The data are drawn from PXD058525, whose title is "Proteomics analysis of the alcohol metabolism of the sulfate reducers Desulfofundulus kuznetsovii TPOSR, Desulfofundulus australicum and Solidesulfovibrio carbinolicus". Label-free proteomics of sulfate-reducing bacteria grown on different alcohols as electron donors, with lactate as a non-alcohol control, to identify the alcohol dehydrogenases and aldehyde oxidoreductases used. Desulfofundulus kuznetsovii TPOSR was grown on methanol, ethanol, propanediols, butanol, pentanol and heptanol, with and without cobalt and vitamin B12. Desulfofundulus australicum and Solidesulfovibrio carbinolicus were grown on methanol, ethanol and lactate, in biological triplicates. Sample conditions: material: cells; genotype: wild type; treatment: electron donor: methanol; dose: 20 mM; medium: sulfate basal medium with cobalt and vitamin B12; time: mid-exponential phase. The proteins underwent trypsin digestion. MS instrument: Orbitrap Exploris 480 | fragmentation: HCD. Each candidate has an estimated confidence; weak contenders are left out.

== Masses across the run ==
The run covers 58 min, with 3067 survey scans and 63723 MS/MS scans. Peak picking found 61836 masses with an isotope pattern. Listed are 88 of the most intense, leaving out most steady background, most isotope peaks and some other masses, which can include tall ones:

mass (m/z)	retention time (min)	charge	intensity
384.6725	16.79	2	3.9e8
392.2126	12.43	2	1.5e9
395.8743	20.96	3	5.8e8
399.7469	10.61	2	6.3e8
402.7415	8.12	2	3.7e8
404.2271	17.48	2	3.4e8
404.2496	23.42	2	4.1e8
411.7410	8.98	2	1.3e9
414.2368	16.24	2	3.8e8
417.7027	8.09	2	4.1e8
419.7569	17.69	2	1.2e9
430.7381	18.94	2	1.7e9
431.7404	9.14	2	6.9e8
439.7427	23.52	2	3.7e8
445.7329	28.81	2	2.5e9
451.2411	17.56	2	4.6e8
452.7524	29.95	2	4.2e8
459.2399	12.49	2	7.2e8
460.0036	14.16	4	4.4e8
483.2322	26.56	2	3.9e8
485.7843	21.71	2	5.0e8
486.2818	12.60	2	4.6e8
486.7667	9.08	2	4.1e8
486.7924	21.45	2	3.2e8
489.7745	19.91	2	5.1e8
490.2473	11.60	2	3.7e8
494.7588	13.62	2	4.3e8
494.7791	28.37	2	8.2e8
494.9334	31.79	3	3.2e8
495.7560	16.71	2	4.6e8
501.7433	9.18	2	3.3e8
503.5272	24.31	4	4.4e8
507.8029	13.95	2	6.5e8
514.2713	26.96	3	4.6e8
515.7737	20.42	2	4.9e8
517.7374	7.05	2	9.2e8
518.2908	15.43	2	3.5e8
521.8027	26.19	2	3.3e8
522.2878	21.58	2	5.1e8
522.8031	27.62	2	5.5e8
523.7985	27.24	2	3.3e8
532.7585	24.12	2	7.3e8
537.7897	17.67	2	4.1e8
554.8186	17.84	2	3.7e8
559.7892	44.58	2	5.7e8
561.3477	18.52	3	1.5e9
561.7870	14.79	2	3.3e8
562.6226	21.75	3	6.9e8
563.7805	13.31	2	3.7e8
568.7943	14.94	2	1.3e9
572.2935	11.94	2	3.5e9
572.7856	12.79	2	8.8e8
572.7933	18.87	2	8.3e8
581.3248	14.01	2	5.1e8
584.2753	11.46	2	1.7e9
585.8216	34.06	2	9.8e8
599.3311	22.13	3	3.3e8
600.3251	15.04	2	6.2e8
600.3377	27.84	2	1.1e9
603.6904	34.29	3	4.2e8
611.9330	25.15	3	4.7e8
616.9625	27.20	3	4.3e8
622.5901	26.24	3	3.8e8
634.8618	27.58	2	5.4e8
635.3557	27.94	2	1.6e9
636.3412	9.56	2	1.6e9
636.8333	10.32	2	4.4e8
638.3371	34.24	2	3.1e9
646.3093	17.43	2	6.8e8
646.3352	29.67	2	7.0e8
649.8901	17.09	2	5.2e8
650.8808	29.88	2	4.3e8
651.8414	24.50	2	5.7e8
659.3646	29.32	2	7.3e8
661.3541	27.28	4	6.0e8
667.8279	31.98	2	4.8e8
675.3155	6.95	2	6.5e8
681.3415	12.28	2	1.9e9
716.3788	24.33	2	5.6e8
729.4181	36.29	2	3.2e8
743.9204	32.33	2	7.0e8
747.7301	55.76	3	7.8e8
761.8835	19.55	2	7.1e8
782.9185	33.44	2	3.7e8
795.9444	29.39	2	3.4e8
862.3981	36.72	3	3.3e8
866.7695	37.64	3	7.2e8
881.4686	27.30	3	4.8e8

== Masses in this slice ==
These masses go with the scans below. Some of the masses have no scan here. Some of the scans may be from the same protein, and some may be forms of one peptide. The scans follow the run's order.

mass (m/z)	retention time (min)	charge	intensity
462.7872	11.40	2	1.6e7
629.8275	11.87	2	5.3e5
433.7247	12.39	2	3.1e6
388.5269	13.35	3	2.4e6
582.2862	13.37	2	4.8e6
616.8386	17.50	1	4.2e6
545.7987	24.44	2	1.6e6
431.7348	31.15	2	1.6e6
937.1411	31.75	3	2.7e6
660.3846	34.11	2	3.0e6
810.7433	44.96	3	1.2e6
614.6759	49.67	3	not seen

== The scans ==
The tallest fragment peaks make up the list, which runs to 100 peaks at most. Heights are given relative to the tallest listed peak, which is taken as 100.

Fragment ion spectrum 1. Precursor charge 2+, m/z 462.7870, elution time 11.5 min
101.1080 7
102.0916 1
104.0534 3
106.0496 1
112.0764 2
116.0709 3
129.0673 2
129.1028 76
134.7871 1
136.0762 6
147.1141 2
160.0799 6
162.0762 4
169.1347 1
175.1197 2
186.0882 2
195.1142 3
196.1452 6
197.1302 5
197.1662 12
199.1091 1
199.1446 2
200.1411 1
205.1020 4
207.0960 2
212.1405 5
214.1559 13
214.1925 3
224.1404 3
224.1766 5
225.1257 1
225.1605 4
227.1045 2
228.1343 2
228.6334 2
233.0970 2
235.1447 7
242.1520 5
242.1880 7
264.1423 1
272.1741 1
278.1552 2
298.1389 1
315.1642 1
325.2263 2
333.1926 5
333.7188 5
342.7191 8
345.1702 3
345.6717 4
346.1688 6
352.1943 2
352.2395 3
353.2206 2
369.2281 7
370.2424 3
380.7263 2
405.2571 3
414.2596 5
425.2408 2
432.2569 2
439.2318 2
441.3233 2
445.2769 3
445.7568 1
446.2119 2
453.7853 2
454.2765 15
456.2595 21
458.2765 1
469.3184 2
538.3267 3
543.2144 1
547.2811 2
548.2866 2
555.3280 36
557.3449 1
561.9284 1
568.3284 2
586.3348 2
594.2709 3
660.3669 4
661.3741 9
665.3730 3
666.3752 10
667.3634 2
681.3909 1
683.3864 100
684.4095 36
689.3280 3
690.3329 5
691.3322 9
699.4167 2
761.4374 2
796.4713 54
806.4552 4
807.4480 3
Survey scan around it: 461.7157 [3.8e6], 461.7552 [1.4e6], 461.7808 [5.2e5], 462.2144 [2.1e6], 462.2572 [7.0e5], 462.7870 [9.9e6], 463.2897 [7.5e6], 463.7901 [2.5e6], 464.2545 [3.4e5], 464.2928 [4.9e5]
Interpretation: KIQVSPRP
Est. probability: 99%
Other contenders: nothing close
Annotated peaks: y1 (116.0709) | y2 (272.1741) | y3 (369.2281) | y4 (456.2595) | y4(2+) (228.6334) | y5 (555.3280) | y6 (683.3864) | y7 (796.4713) | b2 (242.1880) | b3 (370.2424) | b4 (469.3184) | b7(2+) (405.2571) | y3-NH3 (352.1943) | y4-NH3 (439.2318) | y6-H2O (665.3730) | y6-H2O(2+) (333.1926) | b2-H2O (224.1766) | b2-NH3 (225.1605) | b3-H2O (352.2395) | b3-NH3 (353.2206) | a1 (101.1080) | a2 (214.1925) | a4 (441.3233) | p-H2O(2+) (453.7853) | p-NH3(2+) (454.2765) | internal-QV-CO (200.1411) | internal-IQ-CO (214.1559) | internal-QV (228.1343) | internal-IQ (242.1520)

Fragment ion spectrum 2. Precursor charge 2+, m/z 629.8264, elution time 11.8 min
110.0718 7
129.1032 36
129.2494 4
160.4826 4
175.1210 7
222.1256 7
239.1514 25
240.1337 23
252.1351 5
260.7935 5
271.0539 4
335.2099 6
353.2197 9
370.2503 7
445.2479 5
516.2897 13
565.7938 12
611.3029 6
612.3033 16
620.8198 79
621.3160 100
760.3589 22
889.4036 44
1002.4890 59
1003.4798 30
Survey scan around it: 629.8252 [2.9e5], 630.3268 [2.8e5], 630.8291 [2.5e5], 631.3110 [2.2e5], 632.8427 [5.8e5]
Interpretation: no peptide assigned

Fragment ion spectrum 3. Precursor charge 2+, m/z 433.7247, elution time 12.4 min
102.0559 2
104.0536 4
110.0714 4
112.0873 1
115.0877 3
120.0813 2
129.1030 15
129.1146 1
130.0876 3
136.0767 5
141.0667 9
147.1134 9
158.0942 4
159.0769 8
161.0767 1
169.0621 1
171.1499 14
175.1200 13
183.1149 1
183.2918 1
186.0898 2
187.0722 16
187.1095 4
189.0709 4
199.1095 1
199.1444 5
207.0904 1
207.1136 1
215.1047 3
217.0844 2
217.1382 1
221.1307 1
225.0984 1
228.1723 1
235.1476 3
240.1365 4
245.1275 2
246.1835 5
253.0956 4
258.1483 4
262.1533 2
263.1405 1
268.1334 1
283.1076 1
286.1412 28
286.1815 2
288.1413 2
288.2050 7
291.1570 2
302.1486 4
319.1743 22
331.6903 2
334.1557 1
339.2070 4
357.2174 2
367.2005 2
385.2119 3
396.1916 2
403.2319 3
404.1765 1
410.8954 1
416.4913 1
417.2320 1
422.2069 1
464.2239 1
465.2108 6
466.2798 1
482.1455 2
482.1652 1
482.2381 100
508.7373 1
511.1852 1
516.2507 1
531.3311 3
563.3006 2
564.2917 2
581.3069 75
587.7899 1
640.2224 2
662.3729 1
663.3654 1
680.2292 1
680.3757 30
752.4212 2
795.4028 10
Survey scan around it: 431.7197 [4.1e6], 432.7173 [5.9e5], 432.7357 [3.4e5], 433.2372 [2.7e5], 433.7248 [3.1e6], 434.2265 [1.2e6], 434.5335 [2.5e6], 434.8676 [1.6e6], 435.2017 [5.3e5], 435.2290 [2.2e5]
Interpretation: ADVVYGSR
Est. probability: 99%
Other contenders: nothing close
Annotated peaks: y1 (175.1200) | y2 (262.1533) | y3 (319.1743) | y4 (482.2381) | y5 (581.3069) | y5(2+) (291.1570) | y6 (680.3757) | y7 (795.4028) | b2 (187.0722) | b3 (286.1412) | b4 (385.2119) | y1-NH3 (158.0942) | y2-NH3 (245.1275) | y3-NH3 (302.1486) | y4-H2O (464.2239) | y4-NH3 (465.2108) | y5-H2O (563.3006) | y6-H2O(2+) (331.6903) | b2-H2O (169.0621) | b3-H2O (268.1334) | b4-H2O (367.2005) | a2 (159.0769) | a3 (258.1483) | a4 (357.2174) | internal-VV-CO (171.1499) | internal-DV-CO (187.1095) | internal-VV (199.1444) | internal-DV (215.1047) | internal-VY-CO (235.1476) | internal-VY (263.1405) | immonium R-NH3 (112.0873) | immonium R (129.1146) | immonium Y (136.0767)

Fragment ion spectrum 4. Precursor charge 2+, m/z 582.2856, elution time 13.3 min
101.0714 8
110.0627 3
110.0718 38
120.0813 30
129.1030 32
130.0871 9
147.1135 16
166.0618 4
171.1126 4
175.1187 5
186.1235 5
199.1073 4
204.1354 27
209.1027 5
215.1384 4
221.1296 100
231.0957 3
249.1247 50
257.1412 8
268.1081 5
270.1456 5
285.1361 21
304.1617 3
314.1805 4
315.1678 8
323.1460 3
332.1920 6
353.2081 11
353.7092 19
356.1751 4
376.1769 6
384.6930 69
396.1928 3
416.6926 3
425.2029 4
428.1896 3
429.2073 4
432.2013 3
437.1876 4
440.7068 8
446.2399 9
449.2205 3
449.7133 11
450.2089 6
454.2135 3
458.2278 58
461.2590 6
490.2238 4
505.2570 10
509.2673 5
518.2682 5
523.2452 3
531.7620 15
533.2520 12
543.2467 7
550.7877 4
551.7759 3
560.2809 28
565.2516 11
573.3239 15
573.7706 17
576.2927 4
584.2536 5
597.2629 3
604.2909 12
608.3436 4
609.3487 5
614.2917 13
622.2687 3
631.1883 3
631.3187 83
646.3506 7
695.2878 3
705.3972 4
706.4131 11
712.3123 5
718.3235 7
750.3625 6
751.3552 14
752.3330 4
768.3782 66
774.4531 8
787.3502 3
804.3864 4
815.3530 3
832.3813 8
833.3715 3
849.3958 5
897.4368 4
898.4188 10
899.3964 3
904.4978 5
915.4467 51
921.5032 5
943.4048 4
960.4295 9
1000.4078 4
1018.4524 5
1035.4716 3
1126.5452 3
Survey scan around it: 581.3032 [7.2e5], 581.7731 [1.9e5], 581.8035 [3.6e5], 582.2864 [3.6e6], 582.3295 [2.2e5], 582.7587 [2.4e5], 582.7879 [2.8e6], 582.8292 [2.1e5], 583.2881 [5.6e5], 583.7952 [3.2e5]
Interpretation: TFFHANNQGK
Est. probability: 99%
Other contenders: nothing close
Annotated peaks: y1 (147.1135) | y2 (204.1354) | y3 (332.1920) | y4 (446.2399) | y5 (560.2809) | y6 (631.3187) | y7 (768.3782) | y7(2+) (384.6930) | y8 (915.4467) | y8(2+) (458.2278) | y9(2+) (531.7620) | b2 (249.1247) | b3 (396.1928) | b4 (533.2520) | b5 (604.2909) | b7 (832.3813) | b7(2+) (416.6926) | b8 (960.4295) | y1-H2O (129.1030) | y1-NH3 (130.0871) | y2-H2O (186.1235) | y3-NH3 (315.1678) | y4-NH3 (429.2073) | y6-NH3 (614.2917) | y7-NH3 (751.3552) | y7-NH3(2+) (376.1769) | y8-NH3 (898.4188) | y8-NH3(2+) (449.7133) | y9-NH3(2+) (523.2452) | b7-NH3 (815.3530) | b8-NH3 (943.4048) | a2 (221.1296) | a4 (505.2570) | a5 (576.2927) | a7 (804.3864) | p-NH3(2+) (573.7706) | internal-HA (209.1027) | internal-FH-CO (257.1412) | internal-FH (285.1361) | internal-HAN (323.1460) | internal-FHA (356.1751) | internal-ANNQ (428.1896) | internal-HANN (437.1876) | immonium Q (101.0714) | immonium H (110.0718) | immonium F (120.0813)

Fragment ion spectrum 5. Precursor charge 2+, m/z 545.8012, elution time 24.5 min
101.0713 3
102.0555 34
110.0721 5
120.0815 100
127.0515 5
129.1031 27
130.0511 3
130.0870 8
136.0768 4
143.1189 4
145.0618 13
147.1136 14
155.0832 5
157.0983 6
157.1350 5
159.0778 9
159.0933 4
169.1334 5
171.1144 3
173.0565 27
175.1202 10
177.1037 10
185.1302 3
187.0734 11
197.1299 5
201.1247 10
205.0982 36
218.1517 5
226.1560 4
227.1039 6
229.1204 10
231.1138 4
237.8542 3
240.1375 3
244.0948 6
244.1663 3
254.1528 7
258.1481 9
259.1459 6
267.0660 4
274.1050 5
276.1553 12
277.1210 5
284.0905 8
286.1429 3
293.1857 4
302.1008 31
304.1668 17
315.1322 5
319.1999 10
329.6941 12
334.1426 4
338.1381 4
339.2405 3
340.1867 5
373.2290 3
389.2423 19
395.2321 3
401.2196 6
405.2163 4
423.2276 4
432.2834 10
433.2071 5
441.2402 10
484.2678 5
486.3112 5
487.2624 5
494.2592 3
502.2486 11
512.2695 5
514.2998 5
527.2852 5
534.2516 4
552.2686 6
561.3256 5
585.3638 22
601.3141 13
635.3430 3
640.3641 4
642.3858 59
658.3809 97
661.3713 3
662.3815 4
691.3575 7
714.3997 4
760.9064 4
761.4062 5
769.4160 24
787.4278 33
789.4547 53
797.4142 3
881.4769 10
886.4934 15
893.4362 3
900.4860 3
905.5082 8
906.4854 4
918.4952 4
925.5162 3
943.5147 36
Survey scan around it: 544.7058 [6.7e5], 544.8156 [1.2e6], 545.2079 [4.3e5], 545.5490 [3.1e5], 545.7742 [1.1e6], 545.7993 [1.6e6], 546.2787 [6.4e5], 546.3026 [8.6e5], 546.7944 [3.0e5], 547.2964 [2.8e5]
Interpretation: FGVEPELTAK
Est. probability: 90%
Other contenders: nothing close
Annotated peaks: y1 (147.1136) | y2 (218.1517) | y3 (319.1999) | y4 (432.2834) | y5 (561.3256) | y6 (658.3809) | y6(2+) (329.6941) | y7 (787.4278) | y8 (886.4934) | y9 (943.5147) | b2 (205.0982) | b3 (304.1668) | b4 (433.2071) | y1-H2O (129.1031) | y1-NH3 (130.0870) | y2-NH3 (201.1247) | y6-H2O (640.3641) | y7-H2O (769.4160) | a2 (177.1037) | a4 (405.2163) | internal-GV (157.0983) | internal-EP (227.1039) | internal-VE (229.1204) | internal-GVE (286.1429) | internal-PEL (340.1867) | internal-PELT (441.2402) | immonium E (102.0555) | immonium F (120.0815)

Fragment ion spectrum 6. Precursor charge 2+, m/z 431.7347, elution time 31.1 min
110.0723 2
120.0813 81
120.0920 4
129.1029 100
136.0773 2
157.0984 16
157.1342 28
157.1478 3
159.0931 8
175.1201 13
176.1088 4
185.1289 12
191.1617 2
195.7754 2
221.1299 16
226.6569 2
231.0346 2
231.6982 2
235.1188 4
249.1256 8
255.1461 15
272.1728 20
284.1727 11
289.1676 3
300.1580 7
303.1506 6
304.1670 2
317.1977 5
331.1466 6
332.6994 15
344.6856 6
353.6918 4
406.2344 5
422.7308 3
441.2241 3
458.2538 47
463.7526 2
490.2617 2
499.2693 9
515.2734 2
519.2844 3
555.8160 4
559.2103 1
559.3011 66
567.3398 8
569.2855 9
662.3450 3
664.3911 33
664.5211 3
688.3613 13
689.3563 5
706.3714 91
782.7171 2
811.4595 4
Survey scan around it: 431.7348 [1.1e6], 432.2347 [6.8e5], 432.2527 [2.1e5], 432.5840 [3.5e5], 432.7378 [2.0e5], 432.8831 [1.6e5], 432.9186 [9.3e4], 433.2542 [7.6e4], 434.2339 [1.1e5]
Interpretation: GVFTWPR
Est. probability: 98%
Other contenders: nothing close
Annotated peaks: y1 (175.1201) | y2 (272.1728) | y3 (458.2538) | y4 (559.3011) | y5 (706.3714) | y5(2+) (353.6918) | b2 (157.0984) | b3 (304.1670) | y2-NH3 (255.1461) | y3-NH3 (441.2241) | y5-H2O (688.3613) | y5-H2O(2+) (344.6856) | a2 (129.1029) | p-H2O(2+) (422.7308) | internal-FT-CO (221.1299) | internal-FT (249.1256) | immonium F (120.0813) | immonium W (159.0931)
Another precursor seems to contribute: ALLADFPHLAAR (3+, m/z 432.25): b2 (185.1289) | y3 (317.1977) | y5 (567.3398) | y6 (664.3911) | y7 (811.4595)

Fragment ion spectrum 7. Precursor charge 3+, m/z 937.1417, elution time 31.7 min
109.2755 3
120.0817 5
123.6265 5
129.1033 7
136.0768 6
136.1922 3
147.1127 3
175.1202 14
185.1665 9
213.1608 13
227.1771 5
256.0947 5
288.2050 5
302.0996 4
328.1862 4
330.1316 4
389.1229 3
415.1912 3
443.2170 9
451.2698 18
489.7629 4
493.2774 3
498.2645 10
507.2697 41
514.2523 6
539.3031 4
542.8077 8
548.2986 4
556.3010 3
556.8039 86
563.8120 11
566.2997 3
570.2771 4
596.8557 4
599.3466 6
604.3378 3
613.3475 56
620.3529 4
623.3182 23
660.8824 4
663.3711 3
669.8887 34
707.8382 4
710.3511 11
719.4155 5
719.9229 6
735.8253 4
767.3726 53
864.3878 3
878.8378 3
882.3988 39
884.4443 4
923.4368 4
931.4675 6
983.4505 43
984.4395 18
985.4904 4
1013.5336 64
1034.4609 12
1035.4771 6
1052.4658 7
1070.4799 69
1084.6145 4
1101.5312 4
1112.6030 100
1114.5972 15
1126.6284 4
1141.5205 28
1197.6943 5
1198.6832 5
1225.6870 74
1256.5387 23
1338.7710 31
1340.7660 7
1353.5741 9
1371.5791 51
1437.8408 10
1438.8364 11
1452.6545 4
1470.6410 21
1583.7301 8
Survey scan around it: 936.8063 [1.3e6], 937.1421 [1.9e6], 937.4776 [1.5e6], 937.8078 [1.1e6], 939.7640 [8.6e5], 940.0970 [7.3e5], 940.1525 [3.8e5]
Interpretation: VLSRPETTEVILVDDASTDGSGDYLR as its M+1 isotope
Est. probability: 99%
Other contenders: nothing close
Annotated peaks: y1 (175.1202) | y2 (288.2050) | y3 (451.2698) | y4 (566.2997) | y5 (623.3182) | y6 (710.3511) | y7 (767.3726) | y8 (882.3988) | y9 (983.4505) | y10 (1070.4799) | y11 (1141.5205) | y12 (1256.5387) | y13 (1371.5791) | y14 (1470.6410) | y14(2+) (735.8253) | y15 (1583.7301) | b2 (213.1608) | b9 (1013.5336) | b9(2+) (507.2697) | b10 (1112.6030) | b10(2+) (556.8039) | b11 (1225.6870) | b11(2+) (613.3475) | b12 (1338.7710) | b12(2+) (669.8887) | b13 (1437.8408) | y8-H2O (864.3878) | y10-H2O (1052.4658) | y13-H2O (1353.5741) | b9-H2O(2+) (498.2645) | b11-H2O(2+) (604.3378) | b12-H2O(2+) (660.8824) | a2 (185.1665) | a11 (1197.6943) | internal-IL (227.1771) | internal-DDA (302.0996) | internal-LVD (328.1862) | internal-VDD (330.1316) | internal-LVDD (443.2170) | immonium Y (136.0768) | b13 isotope (1438.8364)

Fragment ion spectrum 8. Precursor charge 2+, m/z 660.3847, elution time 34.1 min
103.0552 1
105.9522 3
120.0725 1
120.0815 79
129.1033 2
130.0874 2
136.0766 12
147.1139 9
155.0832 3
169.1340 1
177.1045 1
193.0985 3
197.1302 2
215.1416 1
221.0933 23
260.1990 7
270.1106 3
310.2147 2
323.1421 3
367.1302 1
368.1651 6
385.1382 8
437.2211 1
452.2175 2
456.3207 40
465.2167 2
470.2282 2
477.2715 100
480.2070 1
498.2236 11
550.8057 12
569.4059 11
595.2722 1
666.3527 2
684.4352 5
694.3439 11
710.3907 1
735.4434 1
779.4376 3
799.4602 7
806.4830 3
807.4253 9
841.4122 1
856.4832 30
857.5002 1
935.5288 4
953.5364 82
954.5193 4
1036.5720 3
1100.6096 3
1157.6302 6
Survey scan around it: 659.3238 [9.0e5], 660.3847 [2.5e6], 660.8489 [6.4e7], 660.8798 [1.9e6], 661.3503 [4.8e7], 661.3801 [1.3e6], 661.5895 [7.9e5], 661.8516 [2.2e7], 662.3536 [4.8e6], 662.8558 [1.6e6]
Interpretation: LGLTEAGYAILAK
Est. probability: 90%
Other contenders: nothing close
Annotated peaks: y1 (147.1139) | y7 (735.4434) | y8 (806.4830) | y9 (935.5288) | y10 (1036.5720) | y1-H2O (129.1033) | y1-NH3 (130.0874) | immonium Y (136.0766)
Another precursor seems to contribute: YGFPGDDIPVIK (2+, m/z 660.85): b2 (221.0933) | y2 (260.1990) | b3 (368.1651) | y4 (456.3207) | b4 (465.2167) | y5 (569.4059) | y6 (684.4352) | y7 (799.4602) | y8 (856.4832) | y9 (953.5364) | y10 (1100.6096) | y11 (1157.6302)

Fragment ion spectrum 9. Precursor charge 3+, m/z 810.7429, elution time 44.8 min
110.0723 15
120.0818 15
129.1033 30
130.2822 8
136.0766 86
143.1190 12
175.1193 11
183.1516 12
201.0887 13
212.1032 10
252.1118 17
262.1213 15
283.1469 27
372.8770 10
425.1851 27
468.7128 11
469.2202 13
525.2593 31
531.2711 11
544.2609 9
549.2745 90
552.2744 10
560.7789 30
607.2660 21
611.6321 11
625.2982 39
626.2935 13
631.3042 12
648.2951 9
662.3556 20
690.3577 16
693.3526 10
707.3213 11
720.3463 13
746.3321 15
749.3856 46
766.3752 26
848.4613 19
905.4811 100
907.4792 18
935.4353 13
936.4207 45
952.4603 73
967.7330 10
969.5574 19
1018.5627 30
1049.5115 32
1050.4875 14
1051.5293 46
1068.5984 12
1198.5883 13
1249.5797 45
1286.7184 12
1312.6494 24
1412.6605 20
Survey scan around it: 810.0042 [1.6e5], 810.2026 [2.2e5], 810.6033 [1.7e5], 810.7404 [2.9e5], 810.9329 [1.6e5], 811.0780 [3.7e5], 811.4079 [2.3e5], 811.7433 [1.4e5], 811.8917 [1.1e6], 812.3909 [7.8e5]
Interpretation: HNPGSNLTDLAEYIGVSLPSMSK
Est. probability: 99%
Other contenders: nothing close
Annotated peaks: y5 (549.2745) | y6 (662.3556) | y7 (749.3856) | y8 (848.4613) | y9 (905.4811) | y10 (1018.5627) | b2 (252.1118) | b6 (607.2660) | b7 (720.3463) | b9 (936.4207) | b9(2+) (468.7128) | b10 (1049.5115) | b10(2+) (525.2593) | b11(2+) (560.7789) | b12 (1249.5797) | b12(2+) (625.2982) | b13 (1412.6605) | y1-H2O (129.1033) | y5-H2O (531.2711) | internal-AE (201.0887) | internal-NP (212.1032) | immonium H (110.0723) | immonium Y (136.0766)

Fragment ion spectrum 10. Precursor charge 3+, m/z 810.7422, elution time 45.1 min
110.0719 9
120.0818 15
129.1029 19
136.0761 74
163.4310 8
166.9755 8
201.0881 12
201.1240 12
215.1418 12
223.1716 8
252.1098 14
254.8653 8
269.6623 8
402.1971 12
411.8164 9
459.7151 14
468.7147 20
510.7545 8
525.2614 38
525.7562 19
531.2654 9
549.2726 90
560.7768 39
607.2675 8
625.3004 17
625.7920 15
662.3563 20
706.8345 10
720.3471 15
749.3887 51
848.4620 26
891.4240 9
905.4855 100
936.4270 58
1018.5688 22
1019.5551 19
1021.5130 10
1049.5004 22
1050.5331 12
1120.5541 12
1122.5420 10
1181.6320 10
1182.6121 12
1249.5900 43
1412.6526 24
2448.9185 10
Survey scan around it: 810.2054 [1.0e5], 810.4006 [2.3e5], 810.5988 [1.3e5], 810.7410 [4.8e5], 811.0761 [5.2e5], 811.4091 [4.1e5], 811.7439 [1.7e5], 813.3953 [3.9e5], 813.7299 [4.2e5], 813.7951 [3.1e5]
Same precursor as scan 9 and at about the same time. Recurring here: scan 9's b12(2+), b13, y5, y6, y7, y8, y9 and y10.
Interpretation: HNPGSNLTDLAEYIGVSLPSMSK
Est. probability: 99%
Other contenders: nothing close
Annotated peaks: y5 (549.2726) | y6 (662.3563) | y7 (749.3887) | y8 (848.4620) | y9 (905.4855) | y10 (1018.5688) | y11 (1181.6320) | b2 (252.1098) | b6 (607.2675) | b7 (720.3471) | b9 (936.4270) | b9(2+) (468.7147) | b10 (1049.5004) | b10(2+) (525.2614) | b11 (1120.5541) | b11(2+) (560.7768) | b12 (1249.5900) | b12(2+) (625.3004) | b13 (1412.6526) | b13(2+) (706.8345) | y1-H2O (129.1029) | y5-H2O (531.2654) | b8-H2O(2+) (402.1971) | b9-H2O(2+) (459.7151) | a10 (1021.5130) | internal-AE (201.0881) | internal-SL (201.1240) | internal-LT (215.1418) | immonium H (110.0719) | immonium Y (136.0761)

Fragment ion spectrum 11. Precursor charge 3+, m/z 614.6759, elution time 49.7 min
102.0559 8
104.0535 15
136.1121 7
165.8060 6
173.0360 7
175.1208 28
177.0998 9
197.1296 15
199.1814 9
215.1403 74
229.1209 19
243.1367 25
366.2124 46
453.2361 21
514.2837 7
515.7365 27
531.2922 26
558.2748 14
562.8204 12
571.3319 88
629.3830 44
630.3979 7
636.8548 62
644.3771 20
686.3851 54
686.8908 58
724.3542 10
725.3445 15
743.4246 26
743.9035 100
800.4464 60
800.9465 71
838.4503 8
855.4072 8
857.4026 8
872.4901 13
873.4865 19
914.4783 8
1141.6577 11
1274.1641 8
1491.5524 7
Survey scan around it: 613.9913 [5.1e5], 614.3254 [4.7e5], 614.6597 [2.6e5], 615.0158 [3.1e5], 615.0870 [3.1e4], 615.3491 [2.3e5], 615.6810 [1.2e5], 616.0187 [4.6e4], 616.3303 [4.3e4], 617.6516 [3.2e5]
Interpretation: ELLDVMPLIMQDLRR
Est. probability: 90%
Other contenders: nothing close
Annotated peaks: y1 (175.1208) | y9 (1141.6577) | y9(2+) (571.3319) | y10(2+) (636.8548) | y11(2+) (686.3851) | y12(2+) (743.9035) | y13(2+) (800.4464) | b2 (243.1367) | y9-NH3(2+) (562.8204) | b4-H2O (453.2361) | a1 (102.0559) | a2 (215.1403) | internal-LD (229.1209) | immonium M (104.0535) | y11(2+) isotope (686.8908) | y13(2+) isotope (800.9465)
Another precursor seems to contribute: VHMQLDMLDLLENLR (3+, m/z 613.99): y4 (531.2922) | y5 (644.3771) | b6 (724.3542) | y7 (872.4901)

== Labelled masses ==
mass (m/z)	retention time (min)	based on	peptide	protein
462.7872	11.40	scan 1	KIQVSPRP	NADH-quinone oxidoreductase subunit (A0A4P6HMV0)
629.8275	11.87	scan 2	unassigned	-
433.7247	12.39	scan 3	ADVVYGSR	Glycosyl transferase (A0A4P6HN93)
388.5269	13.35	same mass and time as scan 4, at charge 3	TFFHANNQGK	Glycosyl transferase (A0A4P6HN93)
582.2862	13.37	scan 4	TFFHANNQGK	Glycosyl transferase (A0A4P6HN93)
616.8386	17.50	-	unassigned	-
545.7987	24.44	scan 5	FGVEPELTAK	Glycosyl transferase (A0A4P6HN93)
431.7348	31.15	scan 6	GVFTWPR	NADH-quinone oxidoreductase subunit (A0A4P6HMV0)
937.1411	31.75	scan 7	VLSRPETTEVILVDDASTDGSGDYLR as its M+1 isotope	Glycosyl transferase (A0A4P6HN93)
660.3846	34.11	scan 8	LGLTEAGYAILAK	MarR family transcriptional regulator (A0A4P6HNM7)
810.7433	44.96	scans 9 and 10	HNPGSNLTDLAEYIGVSLPSMSK	MarR family transcriptional regulator (A0A4P6HNM7)
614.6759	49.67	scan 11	ELLDVMPLIMQDLRR	MarR family transcriptional regulator (A0A4P6HNM7)

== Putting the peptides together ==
- Scans 1 and 6: 2 peptides of NADH-quinone oxidoreductase subunit (C3Y92_12745, A0A4P6HMV0, Solidesulfovibrio carbinolicus). These scans cover residues 116-130 of its 130 residues.
- Scans 3, 4, 5 and 7: 4 peptides of Glycosyl transferase (C3Y92_15375, A0A4P6HN93, Solidesulfovibrio carbinolicus). These scans cover residues 32-57, 67-76, 118-125 and 182-191 of its 237 residues.
- Scans 8, 9, 10 and 11: 3 peptides of MarR family transcriptional regulator (C3Y92_10620, A0A4P6HNM7, Solidesulfovibrio carbinolicus). These scans cover residues 11-25, 48-70 and 95-107 of its 153 residues.